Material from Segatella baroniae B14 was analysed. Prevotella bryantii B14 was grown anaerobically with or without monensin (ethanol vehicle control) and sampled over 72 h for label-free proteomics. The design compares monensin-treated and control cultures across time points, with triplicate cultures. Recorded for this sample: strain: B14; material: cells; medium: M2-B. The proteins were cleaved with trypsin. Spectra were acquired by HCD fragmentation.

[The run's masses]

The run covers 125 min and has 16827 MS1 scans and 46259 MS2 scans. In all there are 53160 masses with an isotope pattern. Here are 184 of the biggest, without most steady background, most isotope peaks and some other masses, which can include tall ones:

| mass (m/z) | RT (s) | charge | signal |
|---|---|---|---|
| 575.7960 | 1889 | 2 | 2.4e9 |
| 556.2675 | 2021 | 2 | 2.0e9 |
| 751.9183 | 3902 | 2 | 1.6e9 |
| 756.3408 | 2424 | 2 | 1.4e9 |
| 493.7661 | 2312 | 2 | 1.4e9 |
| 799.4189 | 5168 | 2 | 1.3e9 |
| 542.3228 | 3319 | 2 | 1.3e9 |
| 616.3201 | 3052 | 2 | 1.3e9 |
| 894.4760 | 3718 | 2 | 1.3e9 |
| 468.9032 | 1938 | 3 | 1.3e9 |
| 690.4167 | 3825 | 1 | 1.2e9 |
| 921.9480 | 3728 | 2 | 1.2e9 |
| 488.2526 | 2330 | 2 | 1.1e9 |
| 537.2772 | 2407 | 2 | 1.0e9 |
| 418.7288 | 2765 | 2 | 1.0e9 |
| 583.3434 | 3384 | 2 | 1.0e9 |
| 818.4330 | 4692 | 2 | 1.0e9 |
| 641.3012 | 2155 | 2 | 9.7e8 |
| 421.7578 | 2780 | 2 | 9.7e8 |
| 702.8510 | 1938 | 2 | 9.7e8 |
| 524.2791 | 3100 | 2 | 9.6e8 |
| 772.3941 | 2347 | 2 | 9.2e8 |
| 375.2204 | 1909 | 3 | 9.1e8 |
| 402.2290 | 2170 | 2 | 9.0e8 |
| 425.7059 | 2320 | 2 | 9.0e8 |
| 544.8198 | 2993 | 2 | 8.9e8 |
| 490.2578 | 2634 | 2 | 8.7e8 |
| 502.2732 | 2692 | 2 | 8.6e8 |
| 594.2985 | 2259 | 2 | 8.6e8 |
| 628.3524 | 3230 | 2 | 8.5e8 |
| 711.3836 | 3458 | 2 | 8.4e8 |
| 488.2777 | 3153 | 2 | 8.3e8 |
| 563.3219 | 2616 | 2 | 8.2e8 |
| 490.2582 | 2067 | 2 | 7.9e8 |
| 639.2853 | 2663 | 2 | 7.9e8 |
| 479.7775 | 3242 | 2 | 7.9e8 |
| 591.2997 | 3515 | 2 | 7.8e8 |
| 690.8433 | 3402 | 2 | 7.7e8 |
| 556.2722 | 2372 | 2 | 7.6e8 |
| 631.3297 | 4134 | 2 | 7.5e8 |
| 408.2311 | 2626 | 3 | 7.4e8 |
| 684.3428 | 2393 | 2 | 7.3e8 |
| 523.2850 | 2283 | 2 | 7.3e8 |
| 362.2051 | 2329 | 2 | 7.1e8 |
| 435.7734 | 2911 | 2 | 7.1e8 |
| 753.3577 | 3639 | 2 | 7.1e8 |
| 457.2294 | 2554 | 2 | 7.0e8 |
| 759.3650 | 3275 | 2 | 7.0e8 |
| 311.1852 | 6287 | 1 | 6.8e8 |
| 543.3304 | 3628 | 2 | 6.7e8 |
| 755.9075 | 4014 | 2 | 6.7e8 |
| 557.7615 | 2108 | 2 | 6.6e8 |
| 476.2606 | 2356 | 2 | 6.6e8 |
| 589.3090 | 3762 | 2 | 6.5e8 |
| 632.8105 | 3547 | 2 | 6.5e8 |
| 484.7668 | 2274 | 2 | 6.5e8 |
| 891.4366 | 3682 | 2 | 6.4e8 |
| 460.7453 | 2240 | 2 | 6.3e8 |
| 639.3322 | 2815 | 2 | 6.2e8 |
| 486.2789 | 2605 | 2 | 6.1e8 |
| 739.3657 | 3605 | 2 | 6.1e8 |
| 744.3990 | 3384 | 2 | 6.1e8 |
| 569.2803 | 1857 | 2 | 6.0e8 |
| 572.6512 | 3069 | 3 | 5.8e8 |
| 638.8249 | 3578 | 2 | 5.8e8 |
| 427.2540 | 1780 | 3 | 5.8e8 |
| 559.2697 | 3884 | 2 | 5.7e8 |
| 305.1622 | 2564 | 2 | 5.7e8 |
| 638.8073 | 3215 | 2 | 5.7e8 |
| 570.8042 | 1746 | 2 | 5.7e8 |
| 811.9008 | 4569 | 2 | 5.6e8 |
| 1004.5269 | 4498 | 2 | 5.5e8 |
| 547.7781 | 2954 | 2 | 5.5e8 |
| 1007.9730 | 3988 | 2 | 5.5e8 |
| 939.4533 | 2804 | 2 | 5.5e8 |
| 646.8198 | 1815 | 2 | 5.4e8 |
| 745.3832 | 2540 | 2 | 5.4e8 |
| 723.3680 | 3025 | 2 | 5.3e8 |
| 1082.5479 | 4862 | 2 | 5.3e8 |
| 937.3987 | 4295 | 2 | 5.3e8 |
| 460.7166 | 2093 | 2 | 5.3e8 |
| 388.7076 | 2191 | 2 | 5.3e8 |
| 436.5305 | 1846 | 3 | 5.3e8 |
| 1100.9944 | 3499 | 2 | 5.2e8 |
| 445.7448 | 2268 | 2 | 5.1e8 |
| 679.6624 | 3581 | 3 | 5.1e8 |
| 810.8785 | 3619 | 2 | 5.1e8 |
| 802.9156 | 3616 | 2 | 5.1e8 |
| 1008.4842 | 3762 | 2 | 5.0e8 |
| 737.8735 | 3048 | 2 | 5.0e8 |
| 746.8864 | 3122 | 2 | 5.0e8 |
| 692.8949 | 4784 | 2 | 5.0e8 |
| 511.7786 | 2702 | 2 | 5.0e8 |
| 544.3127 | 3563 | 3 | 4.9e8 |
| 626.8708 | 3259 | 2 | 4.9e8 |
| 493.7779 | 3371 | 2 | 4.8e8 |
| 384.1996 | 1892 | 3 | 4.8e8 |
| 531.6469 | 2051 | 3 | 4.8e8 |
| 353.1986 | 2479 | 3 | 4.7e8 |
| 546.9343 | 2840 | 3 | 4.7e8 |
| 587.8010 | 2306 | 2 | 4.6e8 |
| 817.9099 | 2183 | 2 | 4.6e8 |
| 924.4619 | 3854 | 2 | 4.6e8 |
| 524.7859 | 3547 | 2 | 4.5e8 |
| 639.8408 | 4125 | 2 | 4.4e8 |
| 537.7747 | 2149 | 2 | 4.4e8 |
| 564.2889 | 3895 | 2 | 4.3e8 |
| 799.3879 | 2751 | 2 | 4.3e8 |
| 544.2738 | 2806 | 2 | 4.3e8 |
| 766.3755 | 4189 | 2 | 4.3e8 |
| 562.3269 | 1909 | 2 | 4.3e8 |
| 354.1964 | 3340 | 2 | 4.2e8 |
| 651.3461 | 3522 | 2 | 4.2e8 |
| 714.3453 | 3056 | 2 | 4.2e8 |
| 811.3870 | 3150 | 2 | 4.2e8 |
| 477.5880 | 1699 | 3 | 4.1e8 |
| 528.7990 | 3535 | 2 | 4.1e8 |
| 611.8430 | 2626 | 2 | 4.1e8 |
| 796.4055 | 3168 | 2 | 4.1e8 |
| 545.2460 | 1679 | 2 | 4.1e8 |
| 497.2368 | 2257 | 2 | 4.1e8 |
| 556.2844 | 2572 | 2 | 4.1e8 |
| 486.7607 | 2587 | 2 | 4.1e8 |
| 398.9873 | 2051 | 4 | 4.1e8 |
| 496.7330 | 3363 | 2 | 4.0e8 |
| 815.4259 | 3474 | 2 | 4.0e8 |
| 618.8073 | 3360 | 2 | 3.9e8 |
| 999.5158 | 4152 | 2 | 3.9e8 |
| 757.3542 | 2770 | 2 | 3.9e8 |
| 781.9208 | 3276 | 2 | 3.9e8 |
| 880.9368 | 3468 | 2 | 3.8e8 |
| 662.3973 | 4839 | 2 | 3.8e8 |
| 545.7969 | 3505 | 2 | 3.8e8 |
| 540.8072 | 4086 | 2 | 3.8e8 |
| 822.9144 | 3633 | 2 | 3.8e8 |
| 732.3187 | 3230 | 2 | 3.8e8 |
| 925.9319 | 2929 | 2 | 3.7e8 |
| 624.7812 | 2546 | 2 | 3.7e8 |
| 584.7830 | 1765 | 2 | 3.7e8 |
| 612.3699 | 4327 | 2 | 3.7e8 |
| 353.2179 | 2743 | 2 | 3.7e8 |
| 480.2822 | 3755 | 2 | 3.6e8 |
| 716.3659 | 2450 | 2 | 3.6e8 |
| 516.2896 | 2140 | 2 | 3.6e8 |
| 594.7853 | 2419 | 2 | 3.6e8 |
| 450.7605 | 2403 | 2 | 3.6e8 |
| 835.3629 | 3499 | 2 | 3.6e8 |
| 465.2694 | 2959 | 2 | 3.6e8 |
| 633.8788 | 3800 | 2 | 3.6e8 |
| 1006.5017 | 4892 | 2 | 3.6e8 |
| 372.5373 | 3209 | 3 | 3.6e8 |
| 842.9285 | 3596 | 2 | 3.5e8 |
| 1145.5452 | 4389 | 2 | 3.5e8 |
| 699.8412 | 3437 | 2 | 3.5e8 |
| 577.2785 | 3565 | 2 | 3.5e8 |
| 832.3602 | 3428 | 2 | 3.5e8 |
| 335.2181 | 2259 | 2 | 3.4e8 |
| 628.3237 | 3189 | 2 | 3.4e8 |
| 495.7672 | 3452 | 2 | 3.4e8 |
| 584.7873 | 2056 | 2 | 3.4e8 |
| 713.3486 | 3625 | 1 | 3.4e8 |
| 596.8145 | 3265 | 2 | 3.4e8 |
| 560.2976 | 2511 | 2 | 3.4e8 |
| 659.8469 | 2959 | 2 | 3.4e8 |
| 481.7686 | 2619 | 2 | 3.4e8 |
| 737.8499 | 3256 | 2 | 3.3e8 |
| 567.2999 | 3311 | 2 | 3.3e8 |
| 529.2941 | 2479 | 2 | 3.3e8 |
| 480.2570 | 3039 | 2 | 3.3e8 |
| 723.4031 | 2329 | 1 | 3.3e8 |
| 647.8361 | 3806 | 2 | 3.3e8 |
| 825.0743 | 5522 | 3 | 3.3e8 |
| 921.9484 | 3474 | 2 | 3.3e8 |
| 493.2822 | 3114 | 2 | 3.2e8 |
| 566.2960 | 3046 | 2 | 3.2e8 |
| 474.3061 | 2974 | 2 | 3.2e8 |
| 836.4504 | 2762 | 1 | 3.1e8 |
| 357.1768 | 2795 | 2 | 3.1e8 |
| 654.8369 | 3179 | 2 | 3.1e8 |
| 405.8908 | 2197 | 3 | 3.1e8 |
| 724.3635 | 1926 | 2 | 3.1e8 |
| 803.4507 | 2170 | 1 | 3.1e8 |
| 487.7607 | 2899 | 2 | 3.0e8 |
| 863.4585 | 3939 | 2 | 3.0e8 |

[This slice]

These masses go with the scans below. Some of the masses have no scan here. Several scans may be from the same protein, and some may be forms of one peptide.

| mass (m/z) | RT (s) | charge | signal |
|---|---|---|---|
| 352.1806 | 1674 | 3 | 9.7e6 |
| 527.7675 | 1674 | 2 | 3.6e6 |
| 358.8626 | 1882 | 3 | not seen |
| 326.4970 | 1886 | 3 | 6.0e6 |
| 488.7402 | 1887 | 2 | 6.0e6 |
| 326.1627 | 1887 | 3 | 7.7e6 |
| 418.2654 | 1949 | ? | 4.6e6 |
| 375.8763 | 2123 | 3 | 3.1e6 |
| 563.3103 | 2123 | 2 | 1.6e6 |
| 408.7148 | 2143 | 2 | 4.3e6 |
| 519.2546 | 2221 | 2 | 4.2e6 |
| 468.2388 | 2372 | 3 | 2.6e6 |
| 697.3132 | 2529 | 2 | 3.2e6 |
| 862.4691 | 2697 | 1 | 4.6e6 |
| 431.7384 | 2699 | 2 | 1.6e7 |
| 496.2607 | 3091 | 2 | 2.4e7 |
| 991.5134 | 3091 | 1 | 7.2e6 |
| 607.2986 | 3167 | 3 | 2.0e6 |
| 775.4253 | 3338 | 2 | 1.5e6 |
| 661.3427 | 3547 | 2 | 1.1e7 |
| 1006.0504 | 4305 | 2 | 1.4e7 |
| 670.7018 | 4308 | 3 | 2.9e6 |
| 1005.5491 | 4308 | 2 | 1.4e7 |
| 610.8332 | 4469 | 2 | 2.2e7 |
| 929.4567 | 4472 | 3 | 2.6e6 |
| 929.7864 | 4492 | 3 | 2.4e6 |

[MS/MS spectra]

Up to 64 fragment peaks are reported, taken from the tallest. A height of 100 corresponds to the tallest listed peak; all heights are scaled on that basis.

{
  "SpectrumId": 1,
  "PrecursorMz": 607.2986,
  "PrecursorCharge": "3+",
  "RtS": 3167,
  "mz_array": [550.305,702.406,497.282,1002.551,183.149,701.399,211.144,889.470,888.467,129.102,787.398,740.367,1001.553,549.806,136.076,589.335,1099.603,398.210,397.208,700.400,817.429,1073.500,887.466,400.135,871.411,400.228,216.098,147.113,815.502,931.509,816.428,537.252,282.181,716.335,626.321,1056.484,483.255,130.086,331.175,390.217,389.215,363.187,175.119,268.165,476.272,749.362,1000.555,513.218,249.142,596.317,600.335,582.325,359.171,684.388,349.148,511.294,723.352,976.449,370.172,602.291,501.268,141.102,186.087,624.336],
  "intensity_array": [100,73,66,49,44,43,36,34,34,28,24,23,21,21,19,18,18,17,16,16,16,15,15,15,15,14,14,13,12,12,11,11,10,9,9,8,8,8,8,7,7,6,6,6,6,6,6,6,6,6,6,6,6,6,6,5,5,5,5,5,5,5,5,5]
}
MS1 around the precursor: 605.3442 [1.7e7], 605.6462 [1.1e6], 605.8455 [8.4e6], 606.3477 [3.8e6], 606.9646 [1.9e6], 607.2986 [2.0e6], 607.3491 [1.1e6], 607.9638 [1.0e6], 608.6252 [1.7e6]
Proposed sequence: SQATLVYGQMNEPPGAR as its M+1 isotope (confidence 99%)
Source protein: ATP synthase subunit beta (atpD, D8DW44, Segatella baroniae)
Interpreted peaks: 136.076: immonium Y, 175.119: y1, 216.098: b2, 249.142: y5^2+, 349.148: internal-YGQ, 370.172: b4-H2O, 400.228: y4, 483.255: b5-H2O, 497.282: y5, 501.268: b5, 582.325: b6-H2O, 600.335: b6, 626.321: y6, 723.352: y7-NH3, 740.367: y7, 871.411: y8, 1056.484: y10

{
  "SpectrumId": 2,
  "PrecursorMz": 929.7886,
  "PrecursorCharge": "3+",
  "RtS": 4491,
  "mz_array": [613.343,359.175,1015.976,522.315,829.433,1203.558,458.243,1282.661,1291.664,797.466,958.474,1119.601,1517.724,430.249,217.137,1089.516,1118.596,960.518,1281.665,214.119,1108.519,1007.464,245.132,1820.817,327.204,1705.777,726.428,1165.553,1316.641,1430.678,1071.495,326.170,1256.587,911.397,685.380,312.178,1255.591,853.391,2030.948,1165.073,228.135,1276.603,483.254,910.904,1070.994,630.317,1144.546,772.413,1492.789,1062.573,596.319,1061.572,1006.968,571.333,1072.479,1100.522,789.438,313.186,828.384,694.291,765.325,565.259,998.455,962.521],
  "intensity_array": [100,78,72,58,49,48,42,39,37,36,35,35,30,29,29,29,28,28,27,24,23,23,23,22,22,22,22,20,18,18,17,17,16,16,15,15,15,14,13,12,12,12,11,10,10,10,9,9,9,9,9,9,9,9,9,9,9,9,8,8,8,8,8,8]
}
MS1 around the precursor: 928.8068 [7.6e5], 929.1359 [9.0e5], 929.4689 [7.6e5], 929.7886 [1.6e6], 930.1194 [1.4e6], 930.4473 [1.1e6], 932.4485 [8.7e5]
Proposed sequence: MLNVIGQPIDGMSNLNMEGSYPIHR as its M+1 isotope (confidence 99%)
Source protein: ATP synthase subunit beta (atpD, D8DW44, Segatella baroniae)
Interpreted peaks: 214.119: internal-NV, 217.137: a2, 228.135: internal-LN, 245.132: b2, 312.178: y2, 326.170: internal-PID, 327.204: internal-LNV, 359.175: b3, 430.249: a4, 458.243: b4, 522.315: y4, 571.333: b5, 685.380: y5, 772.413: y6, 829.433: y7, 853.391: y15^2+, 910.904: y16^2+, 958.474: y8, 1006.968: y18-H2O^2+, 1007.464: y18-NH3^2+, 1015.976: y18^2+, 1070.994: y19-H2O^2+, 1071.495: y9-H2O, 1072.479: y9-NH3, 1089.516: y9, 1108.519: y20^2+, 1203.558: y10, 1316.641: y11, 1430.678: y12, 1517.724: y13, 1705.777: y15, 1820.817: y16, 2030.948: y18

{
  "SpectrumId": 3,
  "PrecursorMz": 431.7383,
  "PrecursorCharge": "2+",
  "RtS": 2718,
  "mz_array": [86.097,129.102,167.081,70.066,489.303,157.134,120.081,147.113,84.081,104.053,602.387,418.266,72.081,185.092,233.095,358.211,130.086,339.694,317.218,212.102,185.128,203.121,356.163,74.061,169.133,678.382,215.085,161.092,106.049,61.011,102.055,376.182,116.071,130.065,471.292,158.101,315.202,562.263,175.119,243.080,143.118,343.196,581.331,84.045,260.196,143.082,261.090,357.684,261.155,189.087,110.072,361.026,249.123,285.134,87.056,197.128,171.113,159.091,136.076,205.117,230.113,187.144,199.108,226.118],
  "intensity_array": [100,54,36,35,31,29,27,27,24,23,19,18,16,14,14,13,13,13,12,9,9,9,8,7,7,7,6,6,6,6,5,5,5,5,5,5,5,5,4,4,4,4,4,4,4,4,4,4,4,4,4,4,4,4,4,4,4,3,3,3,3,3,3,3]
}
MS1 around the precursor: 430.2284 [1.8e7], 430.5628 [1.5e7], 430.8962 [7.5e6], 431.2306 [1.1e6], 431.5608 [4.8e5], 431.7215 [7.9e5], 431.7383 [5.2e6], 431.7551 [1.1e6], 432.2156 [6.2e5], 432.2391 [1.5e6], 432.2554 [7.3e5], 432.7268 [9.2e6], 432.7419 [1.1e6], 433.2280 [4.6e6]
Proposed sequence: EMLATGIK (confidence 99%)
Source protein: ATP synthase subunit beta (atpD, D8DW44, Segatella baroniae)
Interpreted peaks: 74.061: immonium T, 84.045: immonium E-H2O, 84.081: immonium K-NH3, 86.097: immonium L/I, 102.055: a1, 104.053: immonium M, 129.102: y1-H2O, 130.086: y1-NH3, 143.118: internal-GI-CO, 147.113: y1, 157.134: internal-LA-CO, 171.113: internal-GI, 185.128: internal-LA, 212.102: internal-ATG-H2O, 230.113: internal-ATG, 233.095: a2, 243.080: b2-H2O, 260.196: y2, 261.090: b2, 317.218: y3, 343.196: internal-LATG, 356.163: b3-H2O, 358.211: y7-H2O^2+, 418.266: y4, 471.292: y5-H2O, 489.303: y5, 602.387: y6

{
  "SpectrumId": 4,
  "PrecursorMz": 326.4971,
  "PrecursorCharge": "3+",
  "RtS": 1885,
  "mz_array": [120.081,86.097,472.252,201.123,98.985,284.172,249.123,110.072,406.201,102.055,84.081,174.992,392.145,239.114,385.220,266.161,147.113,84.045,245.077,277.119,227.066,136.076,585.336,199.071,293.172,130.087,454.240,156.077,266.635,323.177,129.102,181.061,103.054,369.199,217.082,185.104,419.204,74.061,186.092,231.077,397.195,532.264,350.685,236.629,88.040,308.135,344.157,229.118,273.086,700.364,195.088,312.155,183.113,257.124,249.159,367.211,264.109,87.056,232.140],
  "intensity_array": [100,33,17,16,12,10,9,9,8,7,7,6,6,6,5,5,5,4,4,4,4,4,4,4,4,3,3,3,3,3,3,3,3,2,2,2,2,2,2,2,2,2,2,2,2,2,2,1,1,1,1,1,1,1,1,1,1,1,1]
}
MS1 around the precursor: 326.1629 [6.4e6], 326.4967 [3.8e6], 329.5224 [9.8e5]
Proposed sequence: FEDLSTHK as its M+1 isotope (confidence 99%)
Source protein: ATP synthase subunit beta (atpD, D8DW44, Segatella baroniae)
Interpreted peaks: 74.061: y1^2+, 84.045: immonium E-H2O, 84.081: immonium K-NH3, 86.097: immonium L/I, 88.040: immonium D, 102.055: immonium E, 110.072: immonium H, 120.081: immonium F, 129.102: y1-H2O, 130.087: y1-NH3, 147.113: y1, 183.113: internal-LS-H2O, 201.123: internal-LS, 217.082: internal-ED-CO, 227.066: internal-ED-H2O, 229.118: internal-DL, 236.629: y4^2+, 239.114: internal-TH, 245.077: internal-ED, 249.123: a2, 266.161: y2-H2O, 277.119: b2, 284.172: y2, 293.172: y5^2+, 350.685: y6^2+, 367.211: y3-H2O, 385.220: y3, 392.145: b3, 406.201: y7-H2O^2+, 454.240: y4-H2O, 472.252: y4, 585.336: y5, 700.364: y6

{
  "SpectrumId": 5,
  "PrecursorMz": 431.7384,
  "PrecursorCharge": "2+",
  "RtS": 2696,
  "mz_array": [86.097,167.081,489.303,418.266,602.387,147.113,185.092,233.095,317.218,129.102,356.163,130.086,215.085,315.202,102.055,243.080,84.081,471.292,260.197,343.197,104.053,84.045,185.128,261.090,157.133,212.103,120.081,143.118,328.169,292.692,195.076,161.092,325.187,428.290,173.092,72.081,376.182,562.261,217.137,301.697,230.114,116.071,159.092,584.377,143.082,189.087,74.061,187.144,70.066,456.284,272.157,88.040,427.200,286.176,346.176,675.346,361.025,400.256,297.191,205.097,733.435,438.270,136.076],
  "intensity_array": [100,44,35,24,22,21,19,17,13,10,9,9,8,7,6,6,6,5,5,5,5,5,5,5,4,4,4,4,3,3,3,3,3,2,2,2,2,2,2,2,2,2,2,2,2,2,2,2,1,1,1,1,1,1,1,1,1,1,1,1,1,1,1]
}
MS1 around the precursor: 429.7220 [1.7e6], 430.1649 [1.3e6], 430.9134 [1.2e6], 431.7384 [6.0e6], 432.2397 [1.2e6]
Same precursor as scan 3 and at about the same time. The peaks in common include scan 3's b2, y1, y2, y3, y4, y5 and y6.
Proposed sequence: EMLATGIK (confidence 99%)
Source protein: ATP synthase subunit beta (atpD, D8DW44, Segatella baroniae)
Interpreted peaks: 74.061: immonium T, 84.045: immonium E-H2O, 84.081: immonium K-NH3, 86.097: immonium L/I, 102.055: a1, 104.053: immonium M, 129.102: y1-H2O, 130.086: y1-NH3, 147.113: y1, 157.133: internal-LA-CO, 173.092: internal-AT, 185.128: internal-LA, 212.103: internal-ATG-H2O, 230.114: internal-ATG, 233.095: a2, 243.080: b2-H2O, 260.197: y2, 261.090: b2, 286.176: internal-LAT, 292.692: y6-H2O^2+, 301.697: y6^2+, 317.218: y3, 343.197: internal-LATG, 346.176: a3, 356.163: b3-H2O, 400.256: y4-H2O, 418.266: y4, 427.200: b4-H2O, 471.292: y5-H2O, 489.303: y5, 584.377: y6-H2O, 602.387: y6

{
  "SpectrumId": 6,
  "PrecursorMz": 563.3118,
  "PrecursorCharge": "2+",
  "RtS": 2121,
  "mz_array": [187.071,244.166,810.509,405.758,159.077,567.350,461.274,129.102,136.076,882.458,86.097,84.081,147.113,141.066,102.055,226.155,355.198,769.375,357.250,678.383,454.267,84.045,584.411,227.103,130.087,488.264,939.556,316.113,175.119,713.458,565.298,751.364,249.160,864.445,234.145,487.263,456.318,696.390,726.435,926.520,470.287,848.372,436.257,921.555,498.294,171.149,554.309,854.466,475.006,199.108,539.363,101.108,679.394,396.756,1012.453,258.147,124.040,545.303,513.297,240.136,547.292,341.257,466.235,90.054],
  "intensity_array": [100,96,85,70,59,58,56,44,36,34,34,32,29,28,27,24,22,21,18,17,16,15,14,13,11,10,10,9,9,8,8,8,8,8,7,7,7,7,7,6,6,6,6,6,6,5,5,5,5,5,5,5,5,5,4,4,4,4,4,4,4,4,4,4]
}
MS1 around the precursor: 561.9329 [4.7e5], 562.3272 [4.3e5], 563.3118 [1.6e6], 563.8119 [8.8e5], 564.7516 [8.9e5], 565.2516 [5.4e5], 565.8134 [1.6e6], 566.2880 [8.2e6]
Proposed sequence: GEEPEKVLPK (confidence 99%)
Source protein: ATP synthase subunit beta (atpD, D8DW44, Segatella baroniae)
Interpreted peaks: 84.045: immonium E-H2O, 84.081: immonium K-NH3, 86.097: immonium L/I, 101.108: immonium K, 102.055: immonium E, 129.102: y1-H2O, 130.087: y1-NH3, 147.113: y1, 159.077: a2, 187.071: b2, 199.108: internal-EP-CO, 226.155: y2-H2O, 227.103: internal-EP, 240.136: internal-EK-H2O, 244.166: y2, 258.147: internal-EK, 316.113: b3, 341.257: internal-KVL, 355.198: internal-PEK, 357.250: y3, 396.756: y7-H2O^2+, 405.758: y7^2+, 454.267: internal-PEKV, 456.318: y4, 461.274: y8-H2O^2+, 554.309: parent-H2O^2+, 567.350: internal-PEKVL, 584.411: y5, 713.458: y6, 751.364: b7-H2O, 769.375: b7, 810.509: y7, 854.466: a8, 864.445: b8-H2O, 882.458: b8, 939.556: y8

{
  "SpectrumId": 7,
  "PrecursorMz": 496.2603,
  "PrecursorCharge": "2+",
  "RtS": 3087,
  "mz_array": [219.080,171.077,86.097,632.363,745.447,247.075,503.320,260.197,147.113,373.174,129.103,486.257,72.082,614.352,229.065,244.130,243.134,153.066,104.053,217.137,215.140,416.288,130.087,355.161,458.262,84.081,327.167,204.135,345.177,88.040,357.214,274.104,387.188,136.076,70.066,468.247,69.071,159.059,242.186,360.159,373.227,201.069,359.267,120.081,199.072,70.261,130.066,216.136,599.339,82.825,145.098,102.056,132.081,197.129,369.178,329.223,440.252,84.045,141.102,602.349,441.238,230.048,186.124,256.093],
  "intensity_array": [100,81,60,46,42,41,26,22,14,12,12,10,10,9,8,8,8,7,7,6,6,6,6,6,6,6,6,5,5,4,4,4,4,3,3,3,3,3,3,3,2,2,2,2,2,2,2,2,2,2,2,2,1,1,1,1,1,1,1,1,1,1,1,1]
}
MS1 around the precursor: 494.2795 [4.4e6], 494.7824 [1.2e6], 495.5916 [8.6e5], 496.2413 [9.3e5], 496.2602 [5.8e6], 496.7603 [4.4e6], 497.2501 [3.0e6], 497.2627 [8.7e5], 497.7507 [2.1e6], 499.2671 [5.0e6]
Proposed sequence: DMIESGVIK (confidence 99%)
Source protein: ATP synthase subunit beta (atpD, D8DW44, Segatella baroniae)
Interpreted peaks: 72.082: immonium V, 84.045: immonium E-H2O, 84.081: immonium K-NH3, 86.097: immonium L/I, 88.040: a1, 102.056: immonium E, 104.053: immonium M, 129.103: y1-H2O, 130.087: y1-NH3, 147.113: y1, 215.140: internal-IE-CO, 219.080: a2, 229.065: b2-H2O, 242.186: y2-H2O, 243.134: internal-IE, 244.130: internal-SGV, 247.075: b2, 256.093: internal-ESG-H2O, 260.197: y2, 274.104: internal-ESG, 357.214: internal-SGVI, 359.267: y3, 360.159: b3, 373.174: internal-ESGV, 373.227: y7^2+, 387.188: internal-IESG, 416.288: y4, 503.320: y5, 614.352: y6-H2O, 632.363: y6, 745.447: y7

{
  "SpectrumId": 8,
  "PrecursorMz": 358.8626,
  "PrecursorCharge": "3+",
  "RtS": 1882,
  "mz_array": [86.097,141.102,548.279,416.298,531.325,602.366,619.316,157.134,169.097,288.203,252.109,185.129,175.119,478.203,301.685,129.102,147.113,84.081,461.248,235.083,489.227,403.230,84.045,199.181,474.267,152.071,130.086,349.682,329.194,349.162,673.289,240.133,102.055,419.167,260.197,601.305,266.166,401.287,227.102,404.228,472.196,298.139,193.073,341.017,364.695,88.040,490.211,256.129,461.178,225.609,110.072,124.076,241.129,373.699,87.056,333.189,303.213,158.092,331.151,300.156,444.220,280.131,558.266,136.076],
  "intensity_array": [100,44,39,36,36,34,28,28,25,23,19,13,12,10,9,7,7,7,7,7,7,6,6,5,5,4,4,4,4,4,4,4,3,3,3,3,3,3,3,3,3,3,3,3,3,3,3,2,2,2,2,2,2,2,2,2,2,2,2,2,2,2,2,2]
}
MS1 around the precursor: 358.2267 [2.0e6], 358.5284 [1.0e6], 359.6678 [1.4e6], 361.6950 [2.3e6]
Proposed sequence: TREGNDLIR as its M+1 isotope (confidence 80%)
Source protein: ATP synthase subunit beta (atpD, D8DW44, Segatella baroniae), if the peptide is right
Interpreted peaks: 84.045: immonium E-H2O, 86.097: immonium L/I, 87.056: immonium N, 88.040: immonium D, 102.055: immonium E, 158.092: y1-NH3, 175.119: y1, 241.129: b2-NH3, 288.203: y2, 401.287: y3, 444.220: b4, 558.266: b5, 673.289: b6

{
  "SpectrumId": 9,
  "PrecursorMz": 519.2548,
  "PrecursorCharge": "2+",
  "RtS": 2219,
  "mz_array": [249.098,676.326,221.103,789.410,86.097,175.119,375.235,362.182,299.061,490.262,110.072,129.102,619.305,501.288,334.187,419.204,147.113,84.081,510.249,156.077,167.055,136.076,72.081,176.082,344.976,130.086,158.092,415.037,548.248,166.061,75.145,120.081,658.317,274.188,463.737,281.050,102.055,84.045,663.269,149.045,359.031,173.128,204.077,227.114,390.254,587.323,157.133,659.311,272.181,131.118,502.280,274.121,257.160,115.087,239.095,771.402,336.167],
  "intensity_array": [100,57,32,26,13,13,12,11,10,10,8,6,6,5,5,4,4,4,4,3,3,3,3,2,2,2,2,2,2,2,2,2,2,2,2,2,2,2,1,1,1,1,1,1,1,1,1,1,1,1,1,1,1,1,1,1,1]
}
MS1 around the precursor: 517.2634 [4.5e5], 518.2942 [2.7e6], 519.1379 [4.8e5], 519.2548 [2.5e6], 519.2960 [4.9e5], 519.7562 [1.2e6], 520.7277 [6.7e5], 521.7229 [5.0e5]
Proposed sequence: [-17.0265]-QHIGEDTVR (confidence 99%)
Source protein: ATP synthase subunit beta (atpD, D8DW44, Segatella baroniae)
Interpreted peaks: 72.081: immonium V, 84.045: a1, 86.097: immonium L/I, 102.055: immonium E, 110.072: immonium H, 158.092: y1-NH3, 175.119: y1, 221.103: a2, 249.098: b2, 257.160: y2-NH3, 274.188: y2, 334.187: a3, 362.182: b3, 375.235: y3, 419.204: b4, 463.737: y8^2+, 490.262: y4, 510.249: parent-H2O^2+, 548.248: b5, 619.305: y5, 658.317: y6-H2O, 663.269: b6, 676.326: y6, 771.402: y7-H2O, 789.410: y7

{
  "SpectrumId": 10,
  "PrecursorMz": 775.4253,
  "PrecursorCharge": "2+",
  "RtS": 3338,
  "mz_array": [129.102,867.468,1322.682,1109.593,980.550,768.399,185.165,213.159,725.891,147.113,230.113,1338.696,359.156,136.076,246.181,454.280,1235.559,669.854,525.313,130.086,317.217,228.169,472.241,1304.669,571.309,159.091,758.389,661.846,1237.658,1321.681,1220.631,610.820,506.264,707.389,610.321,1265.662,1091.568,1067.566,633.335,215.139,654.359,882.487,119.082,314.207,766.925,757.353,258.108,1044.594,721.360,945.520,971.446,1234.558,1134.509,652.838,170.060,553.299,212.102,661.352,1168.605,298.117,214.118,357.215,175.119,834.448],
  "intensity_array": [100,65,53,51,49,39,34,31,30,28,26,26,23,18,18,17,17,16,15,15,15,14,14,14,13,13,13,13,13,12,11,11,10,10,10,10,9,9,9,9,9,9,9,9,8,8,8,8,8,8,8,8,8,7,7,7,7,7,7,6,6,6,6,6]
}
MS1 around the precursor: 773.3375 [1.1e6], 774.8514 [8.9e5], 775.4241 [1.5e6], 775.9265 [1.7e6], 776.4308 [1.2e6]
Proposed sequence: VKGPTGQ[+0.9840]YLVMEVK (confidence 70%)
Source protein: ATP synthase subunit beta (atpD, D8DW44, Segatella baroniae), if the peptide is right
Interpreted peaks: 129.102: y1-H2O, 130.086: y1-NH3, 136.076: immonium Y, 147.113: y1, 228.169: b2, 246.181: y2, 357.215: y3-H2O, 506.264: y4, 633.335: y11^2+, 652.838: b12^2+, 661.846: y12^2+, 725.891: y13^2+, 766.925: parent-NH3^2+, 945.520: b9, 1044.594: b10, 1067.566: y9, 1168.605: y10, 1265.662: y11, 1304.669: b12, 1322.682: y12

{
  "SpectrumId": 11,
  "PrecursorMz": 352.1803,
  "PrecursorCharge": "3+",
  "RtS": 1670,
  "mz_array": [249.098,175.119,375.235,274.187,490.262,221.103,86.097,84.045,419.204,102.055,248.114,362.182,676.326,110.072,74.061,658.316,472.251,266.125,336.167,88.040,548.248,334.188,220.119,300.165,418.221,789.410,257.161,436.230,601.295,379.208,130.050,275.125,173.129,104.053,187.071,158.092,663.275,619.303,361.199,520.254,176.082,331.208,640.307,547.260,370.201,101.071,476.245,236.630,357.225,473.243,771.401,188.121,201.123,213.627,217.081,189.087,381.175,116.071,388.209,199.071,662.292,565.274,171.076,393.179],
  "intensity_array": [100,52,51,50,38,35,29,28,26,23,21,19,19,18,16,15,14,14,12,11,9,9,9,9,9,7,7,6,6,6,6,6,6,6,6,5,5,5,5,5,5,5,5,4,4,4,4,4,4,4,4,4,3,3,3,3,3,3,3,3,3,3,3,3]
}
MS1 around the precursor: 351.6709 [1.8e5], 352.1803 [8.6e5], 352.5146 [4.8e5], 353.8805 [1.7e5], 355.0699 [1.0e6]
Against scan 9, the neutral mass is about 17.02 Da heavier. The peaks in common include that scan's y1, y2, y3, y4, y5, y6 and y7. Shifted by that mass: that scan's b2 to 266.125, b3 to 379.208, b4 to 436.230, b5 to 565.274.
Proposed sequence: QHIGEDTVR (confidence 99%)
Source protein: ATP synthase subunit beta (atpD, D8DW44, Segatella baroniae)
Interpreted peaks: 74.061: immonium T, 84.045: immonium E-H2O, 86.097: immonium L/I, 88.040: immonium D, 101.071: a1, 102.055: immonium E, 110.072: immonium H, 158.092: y1-NH3, 173.129: internal-TV-CO, 175.119: y1, 187.071: internal-GE, 188.121: y3^2+, 189.087: internal-DT-CO, 199.071: internal-DT-H2O, 201.123: internal-TV, 217.081: internal-DT, 236.630: y4-H2O^2+, 248.114: b2-H2O, 249.098: b2-NH3, 257.161: y2-NH3, 266.125: b2, 274.187: y2, 357.225: y3-H2O, 361.199: b3-H2O, 362.182: b3-NH3, 375.235: y3, 379.208: b3, 418.221: b4-H2O, 419.204: b4-NH3, 436.230: b4, 472.251: y4-H2O, 490.262: y4, 547.260: b5-H2O, 548.248: b5-NH3, 565.274: b5, 601.295: y5-H2O, 619.303: y5, 658.316: y6-H2O, 662.292: b6-H2O, 663.275: b6-NH3, 676.326: y6, 771.401: y7-H2O, 789.410: y7

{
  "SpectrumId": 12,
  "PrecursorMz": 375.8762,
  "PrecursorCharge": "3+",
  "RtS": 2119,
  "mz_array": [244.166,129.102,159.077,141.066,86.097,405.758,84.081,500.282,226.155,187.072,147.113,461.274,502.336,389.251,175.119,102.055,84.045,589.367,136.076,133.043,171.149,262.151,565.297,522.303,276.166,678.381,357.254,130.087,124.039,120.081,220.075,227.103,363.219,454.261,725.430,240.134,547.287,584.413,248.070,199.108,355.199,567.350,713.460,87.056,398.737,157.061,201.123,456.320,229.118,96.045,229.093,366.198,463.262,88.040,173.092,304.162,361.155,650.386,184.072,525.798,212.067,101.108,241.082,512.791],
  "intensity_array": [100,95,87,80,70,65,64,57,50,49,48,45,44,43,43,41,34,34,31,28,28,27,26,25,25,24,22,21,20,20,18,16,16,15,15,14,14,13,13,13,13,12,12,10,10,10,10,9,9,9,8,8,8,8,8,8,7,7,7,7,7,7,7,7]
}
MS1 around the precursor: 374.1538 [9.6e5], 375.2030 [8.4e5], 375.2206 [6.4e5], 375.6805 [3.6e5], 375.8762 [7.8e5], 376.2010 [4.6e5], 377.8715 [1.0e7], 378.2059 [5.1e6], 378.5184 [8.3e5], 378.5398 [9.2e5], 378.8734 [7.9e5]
The same neutral mass as scan 6, in a different charge state and at about the same time. Shared peaks include that scan's b2, y1, y2, y3, y4, y5, y6 and y7^2+.
Proposed sequence: GEEPEKVLPK (confidence 99%)
Source protein: ATP synthase subunit beta (atpD, D8DW44, Segatella baroniae)
Interpreted peaks: 84.045: immonium E-H2O, 84.081: immonium K-NH3, 86.097: immonium L/I, 101.108: immonium K, 102.055: immonium E, 129.102: y1-H2O, 130.087: y1-NH3, 147.113: y1, 159.077: a2, 187.072: b2, 226.155: y2-H2O, 244.166: y2, 355.199: internal-PEK, 357.254: y3, 405.758: y7^2+, 456.320: y4, 461.274: y8-H2O^2+, 525.798: y9-H2O^2+, 567.350: internal-PEKVL, 584.413: y5, 713.460: y6

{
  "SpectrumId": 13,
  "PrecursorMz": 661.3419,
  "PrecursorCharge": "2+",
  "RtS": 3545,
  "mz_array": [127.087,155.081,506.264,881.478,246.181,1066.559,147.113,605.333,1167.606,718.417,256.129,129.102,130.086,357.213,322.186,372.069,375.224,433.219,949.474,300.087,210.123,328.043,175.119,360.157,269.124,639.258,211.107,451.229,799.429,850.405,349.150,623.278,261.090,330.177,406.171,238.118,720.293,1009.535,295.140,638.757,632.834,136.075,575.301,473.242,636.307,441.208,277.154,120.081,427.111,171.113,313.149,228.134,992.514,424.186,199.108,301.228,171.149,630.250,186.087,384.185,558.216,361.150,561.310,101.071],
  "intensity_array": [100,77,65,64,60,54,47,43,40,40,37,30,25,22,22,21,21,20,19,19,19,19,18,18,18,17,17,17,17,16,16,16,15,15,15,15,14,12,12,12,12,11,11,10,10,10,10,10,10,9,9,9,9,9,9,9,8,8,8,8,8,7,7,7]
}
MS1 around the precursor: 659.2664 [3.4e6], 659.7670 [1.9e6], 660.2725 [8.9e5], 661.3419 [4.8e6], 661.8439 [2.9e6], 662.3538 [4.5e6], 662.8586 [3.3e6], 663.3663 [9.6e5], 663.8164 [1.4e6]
Proposed sequence: GPTGQYLVMEVK (confidence 99%)
Source protein: ATP synthase subunit beta (atpD, D8DW44, Segatella baroniae)
Interpreted peaks: 101.071: immonium Q, 127.087: a2, 129.102: y1-H2O, 130.086: y1-NH3, 136.075: immonium Y, 147.113: y1, 155.081: b2, 171.113: internal-PT-CO, 186.087: internal-GQ, 199.108: internal-PT, 228.134: a3, 238.118: b3-H2O, 246.181: y2, 256.129: b3, 261.090: internal-ME, 277.154: internal-YL, 295.140: b4-H2O, 313.149: b4, 349.150: internal-GQY, 357.213: y3-H2O, 360.157: internal-VME, 375.224: y3, 384.185: internal-PTGQ, 424.186: b5-NH3, 441.208: b5, 473.242: internal-LVME, 506.264: y4, 575.301: y10-H2O^2+, 605.333: y5, 632.834: y11^2+, 718.417: y6, 881.478: y7, 992.514: y8-NH3, 1009.535: y8, 1066.559: y9, 1167.606: y10

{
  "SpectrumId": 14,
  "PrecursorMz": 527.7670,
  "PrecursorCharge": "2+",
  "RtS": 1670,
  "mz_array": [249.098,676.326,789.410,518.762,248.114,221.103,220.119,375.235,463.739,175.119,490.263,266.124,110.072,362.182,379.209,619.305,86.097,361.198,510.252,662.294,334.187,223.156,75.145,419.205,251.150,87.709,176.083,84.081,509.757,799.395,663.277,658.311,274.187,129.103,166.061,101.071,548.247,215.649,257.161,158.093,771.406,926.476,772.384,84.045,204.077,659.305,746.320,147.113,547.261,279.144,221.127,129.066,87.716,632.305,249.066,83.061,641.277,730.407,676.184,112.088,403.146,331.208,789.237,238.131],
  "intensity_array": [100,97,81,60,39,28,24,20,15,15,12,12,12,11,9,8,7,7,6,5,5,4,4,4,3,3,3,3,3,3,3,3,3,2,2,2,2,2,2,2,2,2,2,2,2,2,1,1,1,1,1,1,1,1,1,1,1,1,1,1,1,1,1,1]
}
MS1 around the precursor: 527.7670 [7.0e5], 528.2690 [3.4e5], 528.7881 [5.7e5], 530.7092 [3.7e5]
The same neutral mass as scan 11, at another charge and at about the same time. Shared peaks include that scan's b3, y1, y2, y3, y4, y5, y6 and y7.
Proposed sequence: QHIGEDTVR (confidence 99%)
Source protein: ATP synthase subunit beta (atpD, D8DW44, Segatella baroniae)
Interpreted peaks: 84.045: immonium E-H2O, 86.097: immonium L/I, 101.071: a1, 110.072: immonium H, 112.088: immonium R-NH3, 158.093: y1-NH3, 175.119: y1, 223.156: internal-HI-CO, 238.131: a2, 248.114: b2-H2O, 249.098: b2-NH3, 251.150: internal-HI, 257.161: y2-NH3, 266.124: b2, 274.187: y2, 361.198: b3-H2O, 362.182: b3-NH3, 375.235: y3, 379.209: b3, 403.146: internal-GEDT, 419.205: b4-NH3, 463.739: y8^2+, 490.263: y4, 518.762: parent-H2O^2+, 547.261: b5-H2O, 548.247: b5-NH3, 619.305: y5, 658.311: y6-H2O, 659.305: y6-NH3, 662.294: b6-H2O, 663.277: b6-NH3, 676.326: y6, 771.406: y7-H2O, 772.384: y7-NH3, 789.410: y7, 926.476: y8

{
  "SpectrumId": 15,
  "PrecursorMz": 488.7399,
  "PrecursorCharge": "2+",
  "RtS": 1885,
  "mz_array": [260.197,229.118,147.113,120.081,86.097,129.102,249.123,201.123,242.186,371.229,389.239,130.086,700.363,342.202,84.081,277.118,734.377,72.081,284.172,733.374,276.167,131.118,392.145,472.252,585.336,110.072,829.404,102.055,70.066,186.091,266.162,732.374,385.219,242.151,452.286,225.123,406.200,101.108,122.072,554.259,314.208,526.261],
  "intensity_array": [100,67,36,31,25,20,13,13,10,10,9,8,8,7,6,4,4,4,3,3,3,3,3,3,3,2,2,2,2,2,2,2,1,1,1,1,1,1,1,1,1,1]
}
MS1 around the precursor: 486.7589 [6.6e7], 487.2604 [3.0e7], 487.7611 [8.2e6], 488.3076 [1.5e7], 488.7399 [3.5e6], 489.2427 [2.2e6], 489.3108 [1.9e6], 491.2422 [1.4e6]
Proposed sequence: FEDLSTHK (confidence 99%)
Source protein: ATP synthase subunit beta (atpD, D8DW44, Segatella baroniae)
Interpreted peaks: 84.081: immonium K-NH3, 86.097: immonium L/I, 101.108: immonium K, 102.055: immonium E, 110.072: immonium H, 120.081: immonium F, 129.102: y1-H2O, 130.086: y1-NH3, 147.113: y1, 249.123: a2, 266.162: y2-H2O, 277.118: b2, 284.172: y2, 385.219: y3, 392.145: b3, 406.200: y7-H2O^2+, 472.252: y4, 585.336: y5, 700.363: y6, 829.404: y7

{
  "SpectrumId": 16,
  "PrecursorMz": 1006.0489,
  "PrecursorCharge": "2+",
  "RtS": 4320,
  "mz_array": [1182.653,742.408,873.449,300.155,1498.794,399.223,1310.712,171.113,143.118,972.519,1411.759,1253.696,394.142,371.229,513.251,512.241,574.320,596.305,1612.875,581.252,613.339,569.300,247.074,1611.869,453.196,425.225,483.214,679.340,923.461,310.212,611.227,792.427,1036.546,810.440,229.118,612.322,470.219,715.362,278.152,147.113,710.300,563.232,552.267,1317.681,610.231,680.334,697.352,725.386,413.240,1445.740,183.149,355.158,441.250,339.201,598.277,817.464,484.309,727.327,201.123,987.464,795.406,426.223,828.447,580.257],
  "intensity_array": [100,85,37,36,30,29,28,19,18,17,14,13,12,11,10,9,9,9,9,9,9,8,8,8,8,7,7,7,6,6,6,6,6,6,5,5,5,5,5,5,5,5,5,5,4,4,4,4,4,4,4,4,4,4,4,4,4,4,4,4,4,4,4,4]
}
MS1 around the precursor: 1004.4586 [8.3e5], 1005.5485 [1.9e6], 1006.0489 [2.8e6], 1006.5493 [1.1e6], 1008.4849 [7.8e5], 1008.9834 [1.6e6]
Proposed sequence: GLEVISTGAPIVMPAGEQIK as its M+1 isotope (confidence 99%)
Source protein: ATP synthase subunit beta (atpD, D8DW44, Segatella baroniae)
Interpreted peaks: 143.118: a2, 147.113: y1, 171.113: b2, 201.123: internal-IS, 229.118: internal-EV, 300.155: b3, 310.212: internal-PIV, 339.201: internal-GAPI, 355.158: internal-PAGE, 371.229: y3-NH3, 399.223: b4, 441.250: internal-PIVM, 574.320: y5, 596.305: internal-PAGEQI, 725.386: y7-NH3, 742.408: y7, 810.440: b9-H2O, 828.447: b9, 873.449: y8, 972.519: y9, 1182.653: y11, 1253.696: y12, 1310.712: y13, 1411.759: y14, 1498.794: y15, 1611.869: y16, 1612.875: y16 isotope

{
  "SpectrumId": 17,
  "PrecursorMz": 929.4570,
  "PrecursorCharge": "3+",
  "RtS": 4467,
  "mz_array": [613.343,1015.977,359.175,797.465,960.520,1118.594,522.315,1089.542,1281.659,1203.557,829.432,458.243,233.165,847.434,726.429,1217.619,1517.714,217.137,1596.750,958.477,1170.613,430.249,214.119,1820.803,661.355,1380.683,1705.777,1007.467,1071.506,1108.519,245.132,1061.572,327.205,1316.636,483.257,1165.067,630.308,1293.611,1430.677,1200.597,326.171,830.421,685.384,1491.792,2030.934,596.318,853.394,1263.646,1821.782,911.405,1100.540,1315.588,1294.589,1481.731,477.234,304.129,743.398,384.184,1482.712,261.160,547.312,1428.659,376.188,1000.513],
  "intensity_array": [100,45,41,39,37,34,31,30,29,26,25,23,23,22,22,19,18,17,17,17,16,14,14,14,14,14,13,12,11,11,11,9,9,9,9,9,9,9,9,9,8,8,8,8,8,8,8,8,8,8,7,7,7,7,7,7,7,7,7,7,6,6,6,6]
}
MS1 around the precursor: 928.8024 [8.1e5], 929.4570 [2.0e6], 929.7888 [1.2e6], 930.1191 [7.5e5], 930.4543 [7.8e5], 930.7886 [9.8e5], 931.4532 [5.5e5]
Proposed sequence: MLNVIGQPIDGMSNLNMEGSYPIHR (confidence 90%)
Source protein: ATP synthase subunit beta (atpD, D8DW44, Segatella baroniae)
Interpreted peaks: 217.137: a2, 245.132: b2, 326.171: internal-PID, 327.205: internal-LNV, 359.175: b3, 430.249: a4, 458.243: b4, 522.315: y4, 685.384: y5, 829.432: y7, 853.394: y15^2+, 958.477: y8, 1007.467: y18-NH3^2+, 1015.977: y18^2+, 1071.506: y9-H2O, 1108.519: y20^2+, 1165.067: y21^2+, 1203.557: y10, 1316.636: y11, 1430.677: y12, 1517.714: y13, 1705.777: y15, 1820.803: y16, 2030.934: y18

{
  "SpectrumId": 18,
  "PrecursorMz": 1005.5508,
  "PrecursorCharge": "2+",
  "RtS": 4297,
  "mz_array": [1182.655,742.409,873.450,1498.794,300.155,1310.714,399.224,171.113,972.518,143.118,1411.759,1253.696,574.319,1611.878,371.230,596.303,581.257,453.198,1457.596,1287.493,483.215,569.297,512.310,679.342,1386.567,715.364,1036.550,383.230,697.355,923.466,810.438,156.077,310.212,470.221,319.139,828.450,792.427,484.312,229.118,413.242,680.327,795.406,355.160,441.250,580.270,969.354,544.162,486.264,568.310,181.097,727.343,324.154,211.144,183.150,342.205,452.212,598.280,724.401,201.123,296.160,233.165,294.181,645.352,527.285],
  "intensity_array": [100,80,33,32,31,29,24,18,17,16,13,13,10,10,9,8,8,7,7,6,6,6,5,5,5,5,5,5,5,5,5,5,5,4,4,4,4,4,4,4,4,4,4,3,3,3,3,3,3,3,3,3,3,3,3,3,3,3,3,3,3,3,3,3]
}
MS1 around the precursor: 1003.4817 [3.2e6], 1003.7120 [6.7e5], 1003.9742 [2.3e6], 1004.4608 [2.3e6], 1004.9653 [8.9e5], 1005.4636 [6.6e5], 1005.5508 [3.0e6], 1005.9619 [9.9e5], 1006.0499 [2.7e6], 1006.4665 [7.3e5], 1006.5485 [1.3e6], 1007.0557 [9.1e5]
Proposed sequence: GLEVISTGAPIVMPAGEQIK (confidence 99%)
Source protein: ATP synthase subunit beta (atpD, D8DW44, Segatella baroniae)
Interpreted peaks: 143.118: a2, 171.113: b2, 183.150: internal-PI-CO, 201.123: internal-IS, 211.144: internal-PI, 229.118: internal-EV, 300.155: b3, 310.212: internal-PIV, 342.205: internal-LEV, 355.160: internal-PAGE, 371.230: y3-NH3, 399.224: b4, 441.250: internal-PIVM, 484.312: a5, 512.310: b5, 574.319: y5, 596.303: internal-PAGEQI, 645.352: y6, 724.401: y7-H2O, 742.409: y7, 810.438: b9-H2O, 828.450: b9, 873.450: y8, 972.518: y9, 1182.655: y11, 1253.696: y12, 1310.714: y13, 1411.759: y14, 1498.794: y15, 1611.878: y16

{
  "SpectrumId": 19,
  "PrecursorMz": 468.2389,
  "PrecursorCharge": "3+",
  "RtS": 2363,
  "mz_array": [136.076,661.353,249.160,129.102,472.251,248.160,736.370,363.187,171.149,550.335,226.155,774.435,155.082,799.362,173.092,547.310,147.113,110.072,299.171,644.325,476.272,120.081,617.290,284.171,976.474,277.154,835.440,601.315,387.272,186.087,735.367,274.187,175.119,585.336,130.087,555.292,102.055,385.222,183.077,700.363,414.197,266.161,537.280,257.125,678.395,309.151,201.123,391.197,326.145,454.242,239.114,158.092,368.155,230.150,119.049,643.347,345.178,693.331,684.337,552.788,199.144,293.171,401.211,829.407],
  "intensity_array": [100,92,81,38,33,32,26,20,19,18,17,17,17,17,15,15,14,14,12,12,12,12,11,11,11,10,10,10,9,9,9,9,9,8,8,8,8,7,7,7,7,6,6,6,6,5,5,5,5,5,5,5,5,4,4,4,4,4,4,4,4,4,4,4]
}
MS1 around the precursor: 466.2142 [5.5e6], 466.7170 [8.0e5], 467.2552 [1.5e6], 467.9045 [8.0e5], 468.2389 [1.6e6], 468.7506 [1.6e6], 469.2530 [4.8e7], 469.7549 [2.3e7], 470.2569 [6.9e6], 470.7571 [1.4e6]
Proposed sequence: EAPKFEDLSTHK as its M+1 isotope (confidence 99%)
Source protein: ATP synthase subunit beta (atpD, D8DW44, Segatella baroniae)
Interpreted peaks: 102.055: a1, 110.072: immonium H, 120.081: immonium F, 129.102: y1-H2O, 130.087: y1-NH3, 147.113: y1, 173.092: a2, 183.077: b2-H2O, 266.161: y2-H2O, 284.171: y2, 293.171: y5^2+, 326.145: internal-STH, 385.222: y3, 401.211: y10^3+, 454.242: y4-H2O, 472.251: y4, 552.788: y9^2+, 555.292: b5-H2O, 585.336: y5, 601.315: y10^2+, 617.290: internal-PKFED, 684.337: b6-H2O, 700.363: y6, 799.362: b7-H2O, 829.407: y7, 976.474: y8

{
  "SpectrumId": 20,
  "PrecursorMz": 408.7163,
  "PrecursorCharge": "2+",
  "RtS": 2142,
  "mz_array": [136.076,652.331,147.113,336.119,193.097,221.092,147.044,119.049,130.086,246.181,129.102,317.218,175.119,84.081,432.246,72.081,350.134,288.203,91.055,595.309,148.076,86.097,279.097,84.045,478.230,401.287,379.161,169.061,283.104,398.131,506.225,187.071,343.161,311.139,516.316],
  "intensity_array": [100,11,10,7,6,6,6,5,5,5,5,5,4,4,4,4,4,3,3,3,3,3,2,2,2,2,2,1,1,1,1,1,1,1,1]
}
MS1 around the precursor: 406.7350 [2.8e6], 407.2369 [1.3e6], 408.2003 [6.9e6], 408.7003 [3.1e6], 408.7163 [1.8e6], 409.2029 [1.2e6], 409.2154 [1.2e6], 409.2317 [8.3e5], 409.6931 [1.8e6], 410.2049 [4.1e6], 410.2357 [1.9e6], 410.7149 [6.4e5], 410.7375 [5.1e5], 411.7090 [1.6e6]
Proposed sequence: EGNDLIR (confidence 90%)
Source protein: ATP synthase subunit beta (atpD, D8DW44, Segatella baroniae)
Interpreted peaks: 84.045: immonium E-H2O, 86.097: immonium L/I, 169.061: b2-H2O, 175.119: y1, 187.071: b2, 283.104: b3-H2O, 288.203: y2, 398.131: b4-H2O, 401.287: y3, 516.316: y4
Probably co-isolated: YGYDAVK [z=2] - 147.113: y1, 221.092: b2, 246.181: y2, 317.218: y3, 432.246: y4, 595.309: y5, 652.331: y6

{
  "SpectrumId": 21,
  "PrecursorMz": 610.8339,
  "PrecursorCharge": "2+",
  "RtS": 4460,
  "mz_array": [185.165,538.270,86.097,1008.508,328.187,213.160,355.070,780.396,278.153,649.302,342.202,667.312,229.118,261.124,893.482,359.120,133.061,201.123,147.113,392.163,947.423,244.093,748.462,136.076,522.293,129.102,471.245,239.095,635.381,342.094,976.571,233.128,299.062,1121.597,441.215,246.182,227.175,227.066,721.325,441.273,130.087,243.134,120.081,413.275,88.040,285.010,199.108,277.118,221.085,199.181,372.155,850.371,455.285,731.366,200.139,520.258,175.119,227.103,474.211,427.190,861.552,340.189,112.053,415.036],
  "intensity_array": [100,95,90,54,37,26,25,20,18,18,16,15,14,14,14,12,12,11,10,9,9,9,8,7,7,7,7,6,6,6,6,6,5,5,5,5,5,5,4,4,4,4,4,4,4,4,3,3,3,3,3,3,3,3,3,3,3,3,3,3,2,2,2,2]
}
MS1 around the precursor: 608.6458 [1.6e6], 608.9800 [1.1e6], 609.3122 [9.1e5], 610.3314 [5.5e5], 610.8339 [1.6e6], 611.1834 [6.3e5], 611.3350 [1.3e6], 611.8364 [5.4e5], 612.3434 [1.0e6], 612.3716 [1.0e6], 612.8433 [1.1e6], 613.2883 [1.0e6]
Proposed sequence: VIDLLEPYMK (confidence 99%)
Source protein: ATP synthase subunit beta (atpD, D8DW44, Segatella baroniae)
Interpreted peaks: 86.097: immonium L/I, 88.040: immonium D, 129.102: y1-H2O, 130.087: y1-NH3, 136.076: immonium Y, 147.113: y1, 185.165: a2, 199.108: internal-EP-CO, 199.181: internal-LL-CO, 201.123: internal-ID-CO, 213.160: b2, 227.103: internal-EP, 227.175: internal-LL, 229.118: internal-ID, 243.134: internal-LE, 261.124: y2-NH3, 278.153: y2, 328.187: b3, 340.189: internal-LEP, 342.202: internal-IDL, 392.163: internal-PYM, 413.275: a4, 441.215: y3, 441.273: b4, 455.285: internal-IDLL, 471.245: internal-DLLE, 520.258: y4-H2O, 538.270: y4, 649.302: y5-H2O, 667.312: y5, 780.396: y6, 893.482: y7, 1008.508: y8, 1121.597: y9

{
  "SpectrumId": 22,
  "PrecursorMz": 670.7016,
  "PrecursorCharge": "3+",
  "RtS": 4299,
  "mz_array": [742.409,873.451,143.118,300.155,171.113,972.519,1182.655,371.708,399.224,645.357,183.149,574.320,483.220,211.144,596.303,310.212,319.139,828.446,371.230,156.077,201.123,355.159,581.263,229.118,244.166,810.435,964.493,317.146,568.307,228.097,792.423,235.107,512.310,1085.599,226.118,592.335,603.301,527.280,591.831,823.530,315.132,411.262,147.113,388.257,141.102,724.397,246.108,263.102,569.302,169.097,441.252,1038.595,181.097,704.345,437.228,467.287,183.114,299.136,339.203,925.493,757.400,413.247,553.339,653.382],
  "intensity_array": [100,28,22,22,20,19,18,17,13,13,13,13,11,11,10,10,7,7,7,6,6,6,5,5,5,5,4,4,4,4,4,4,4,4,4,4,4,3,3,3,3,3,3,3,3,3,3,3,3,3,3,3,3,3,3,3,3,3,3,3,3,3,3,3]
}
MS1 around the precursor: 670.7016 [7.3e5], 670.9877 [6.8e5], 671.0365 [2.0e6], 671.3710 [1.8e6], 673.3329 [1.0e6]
The same neutral mass as scan 18, in a different charge state and at about the same time. Shared peaks include scan 18's b5, b9, y5, y6, y7, y8, y9 and y11.
Proposed sequence: GLEVISTGAPIVMPAGEQIK (confidence 99%)
Source protein: ATP synthase subunit beta (atpD, D8DW44, Segatella baroniae)
Interpreted peaks: 141.102: internal-AP-CO, 143.118: a2, 147.113: y1, 169.097: internal-AP, 171.113: b2, 183.114: internal-IS-H2O, 183.149: internal-PI-CO, 201.123: internal-IS, 211.144: internal-PI, 226.118: internal-GAP, 228.097: internal-STG-H2O, 229.118: internal-EV, 246.108: internal-STG, 300.155: b3, 310.212: internal-PIV, 315.132: internal-GEQ, 317.146: internal-STGA, 339.203: internal-GAPI, 355.159: internal-PAGE, 371.230: y3-NH3, 371.708: y7^2+, 388.257: y3, 399.224: b4, 437.228: y8^2+, 441.252: internal-PIVM, 483.220: internal-PAGEQ, 512.310: b5, 574.320: y5, 591.831: y11^2+, 592.335: y11^2+ isotope, 596.303: internal-PAGEQI, 645.357: y6, 724.397: y7-H2O, 742.409: y7, 810.435: b9-H2O, 828.446: b9, 873.451: y8, 925.493: b10, 972.519: y9, 1085.599: y10, 1182.655: y11

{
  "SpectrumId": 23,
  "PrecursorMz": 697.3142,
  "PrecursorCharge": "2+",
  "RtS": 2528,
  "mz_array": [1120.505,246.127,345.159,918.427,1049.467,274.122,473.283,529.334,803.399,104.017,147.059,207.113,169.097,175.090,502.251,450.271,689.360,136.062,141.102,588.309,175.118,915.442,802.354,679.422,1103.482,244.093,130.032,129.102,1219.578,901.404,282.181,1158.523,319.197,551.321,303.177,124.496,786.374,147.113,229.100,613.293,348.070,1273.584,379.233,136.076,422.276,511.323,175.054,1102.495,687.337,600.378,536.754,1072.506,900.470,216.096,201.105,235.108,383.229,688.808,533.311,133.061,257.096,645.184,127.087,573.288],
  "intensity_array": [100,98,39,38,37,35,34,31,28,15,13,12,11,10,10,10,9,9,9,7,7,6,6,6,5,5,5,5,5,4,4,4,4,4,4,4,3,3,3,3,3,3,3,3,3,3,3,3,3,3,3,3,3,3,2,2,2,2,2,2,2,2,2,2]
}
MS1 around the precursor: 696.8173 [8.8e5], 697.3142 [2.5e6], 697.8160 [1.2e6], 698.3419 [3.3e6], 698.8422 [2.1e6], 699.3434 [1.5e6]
Proposed sequence: C[+71.0371]VAMDNTDGLQR (confidence 90%)
Source protein: ATP synthase subunit beta (atpD, D8DW44, Segatella baroniae)
Interpreted peaks: 147.059: a1, 175.118: y1, 216.096: internal-NT, 246.127: a2, 274.122: b2, 303.177: y2, 345.159: b3, 473.283: y4, 588.309: y5, 689.360: y6, 786.374: y7-NH3, 803.399: y7, 901.404: y8-NH3, 918.427: y8, 1049.467: y9, 1102.495: y10-H2O, 1103.482: y10-NH3, 1120.505: y10, 1219.578: y11

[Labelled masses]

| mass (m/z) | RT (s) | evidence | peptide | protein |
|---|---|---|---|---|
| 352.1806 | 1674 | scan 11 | QHIGEDTVR | atpD |
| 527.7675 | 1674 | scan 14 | QHIGEDTVR | atpD |
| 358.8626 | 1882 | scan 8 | TREGNDLIR as its M+1 isotope (uncertain) | atpD, if the peptide is right |
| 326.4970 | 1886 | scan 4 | FEDLSTHK as its M+1 isotope | atpD |
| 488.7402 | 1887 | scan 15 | FEDLSTHK | atpD |
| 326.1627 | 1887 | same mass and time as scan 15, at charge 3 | FEDLSTHK | atpD |
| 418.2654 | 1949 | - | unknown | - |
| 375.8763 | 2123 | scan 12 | GEEPEKVLPK | atpD |
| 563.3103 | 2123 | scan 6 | GEEPEKVLPK | atpD |
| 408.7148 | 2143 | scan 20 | EGNDLIR | atpD |
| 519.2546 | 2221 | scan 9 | [-17.0265]-QHIGEDTVR | atpD |
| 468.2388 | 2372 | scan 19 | EAPKFEDLSTHK as its M+1 isotope | atpD |
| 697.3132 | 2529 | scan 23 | C[+71.0371]VAMDNTDGLQR | atpD |
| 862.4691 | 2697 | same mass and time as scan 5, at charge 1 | EMLATGIK | atpD |
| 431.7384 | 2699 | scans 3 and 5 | EMLATGIK | atpD |
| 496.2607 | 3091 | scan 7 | DMIESGVIK | atpD |
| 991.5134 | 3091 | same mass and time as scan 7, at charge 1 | DMIESGVIK | atpD |
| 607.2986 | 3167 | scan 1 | SQATLVYGQMNEPPGAR as its M+1 isotope | atpD |
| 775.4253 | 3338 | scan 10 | VKGPTGQ[+0.9840]YLVMEVK (uncertain) | atpD, if the peptide is right |
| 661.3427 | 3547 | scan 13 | GPTGQYLVMEVK | atpD |
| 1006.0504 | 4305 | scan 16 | GLEVISTGAPIVMPAGEQIK as its M+1 isotope | atpD |
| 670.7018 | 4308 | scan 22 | GLEVISTGAPIVMPAGEQIK | atpD |
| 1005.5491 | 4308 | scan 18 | GLEVISTGAPIVMPAGEQIK | atpD |
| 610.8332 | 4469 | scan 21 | VIDLLEPYMK | atpD |
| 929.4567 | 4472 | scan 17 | MLNVIGQPIDGMSNLNMEGSYPIHR | atpD |
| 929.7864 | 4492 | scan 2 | MLNVIGQPIDGMSNLNMEGSYPIHR as its M+1 isotope | atpD |

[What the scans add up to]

- Scans 1, 2, 3, 4, 5, 6, 7, 9, 11, 12, 13, 14, 15, 16, 17, 18, 19, 20, 21, 22 and 23: 13 peptides of ATP synthase subunit beta (atpD, D8DW44, Segatella baroniae). These scans cover residues 24-33, 42-94, 97-151, 195-210 and 237-253 of its 508 residues. Scans 8 and 10 may belong here too.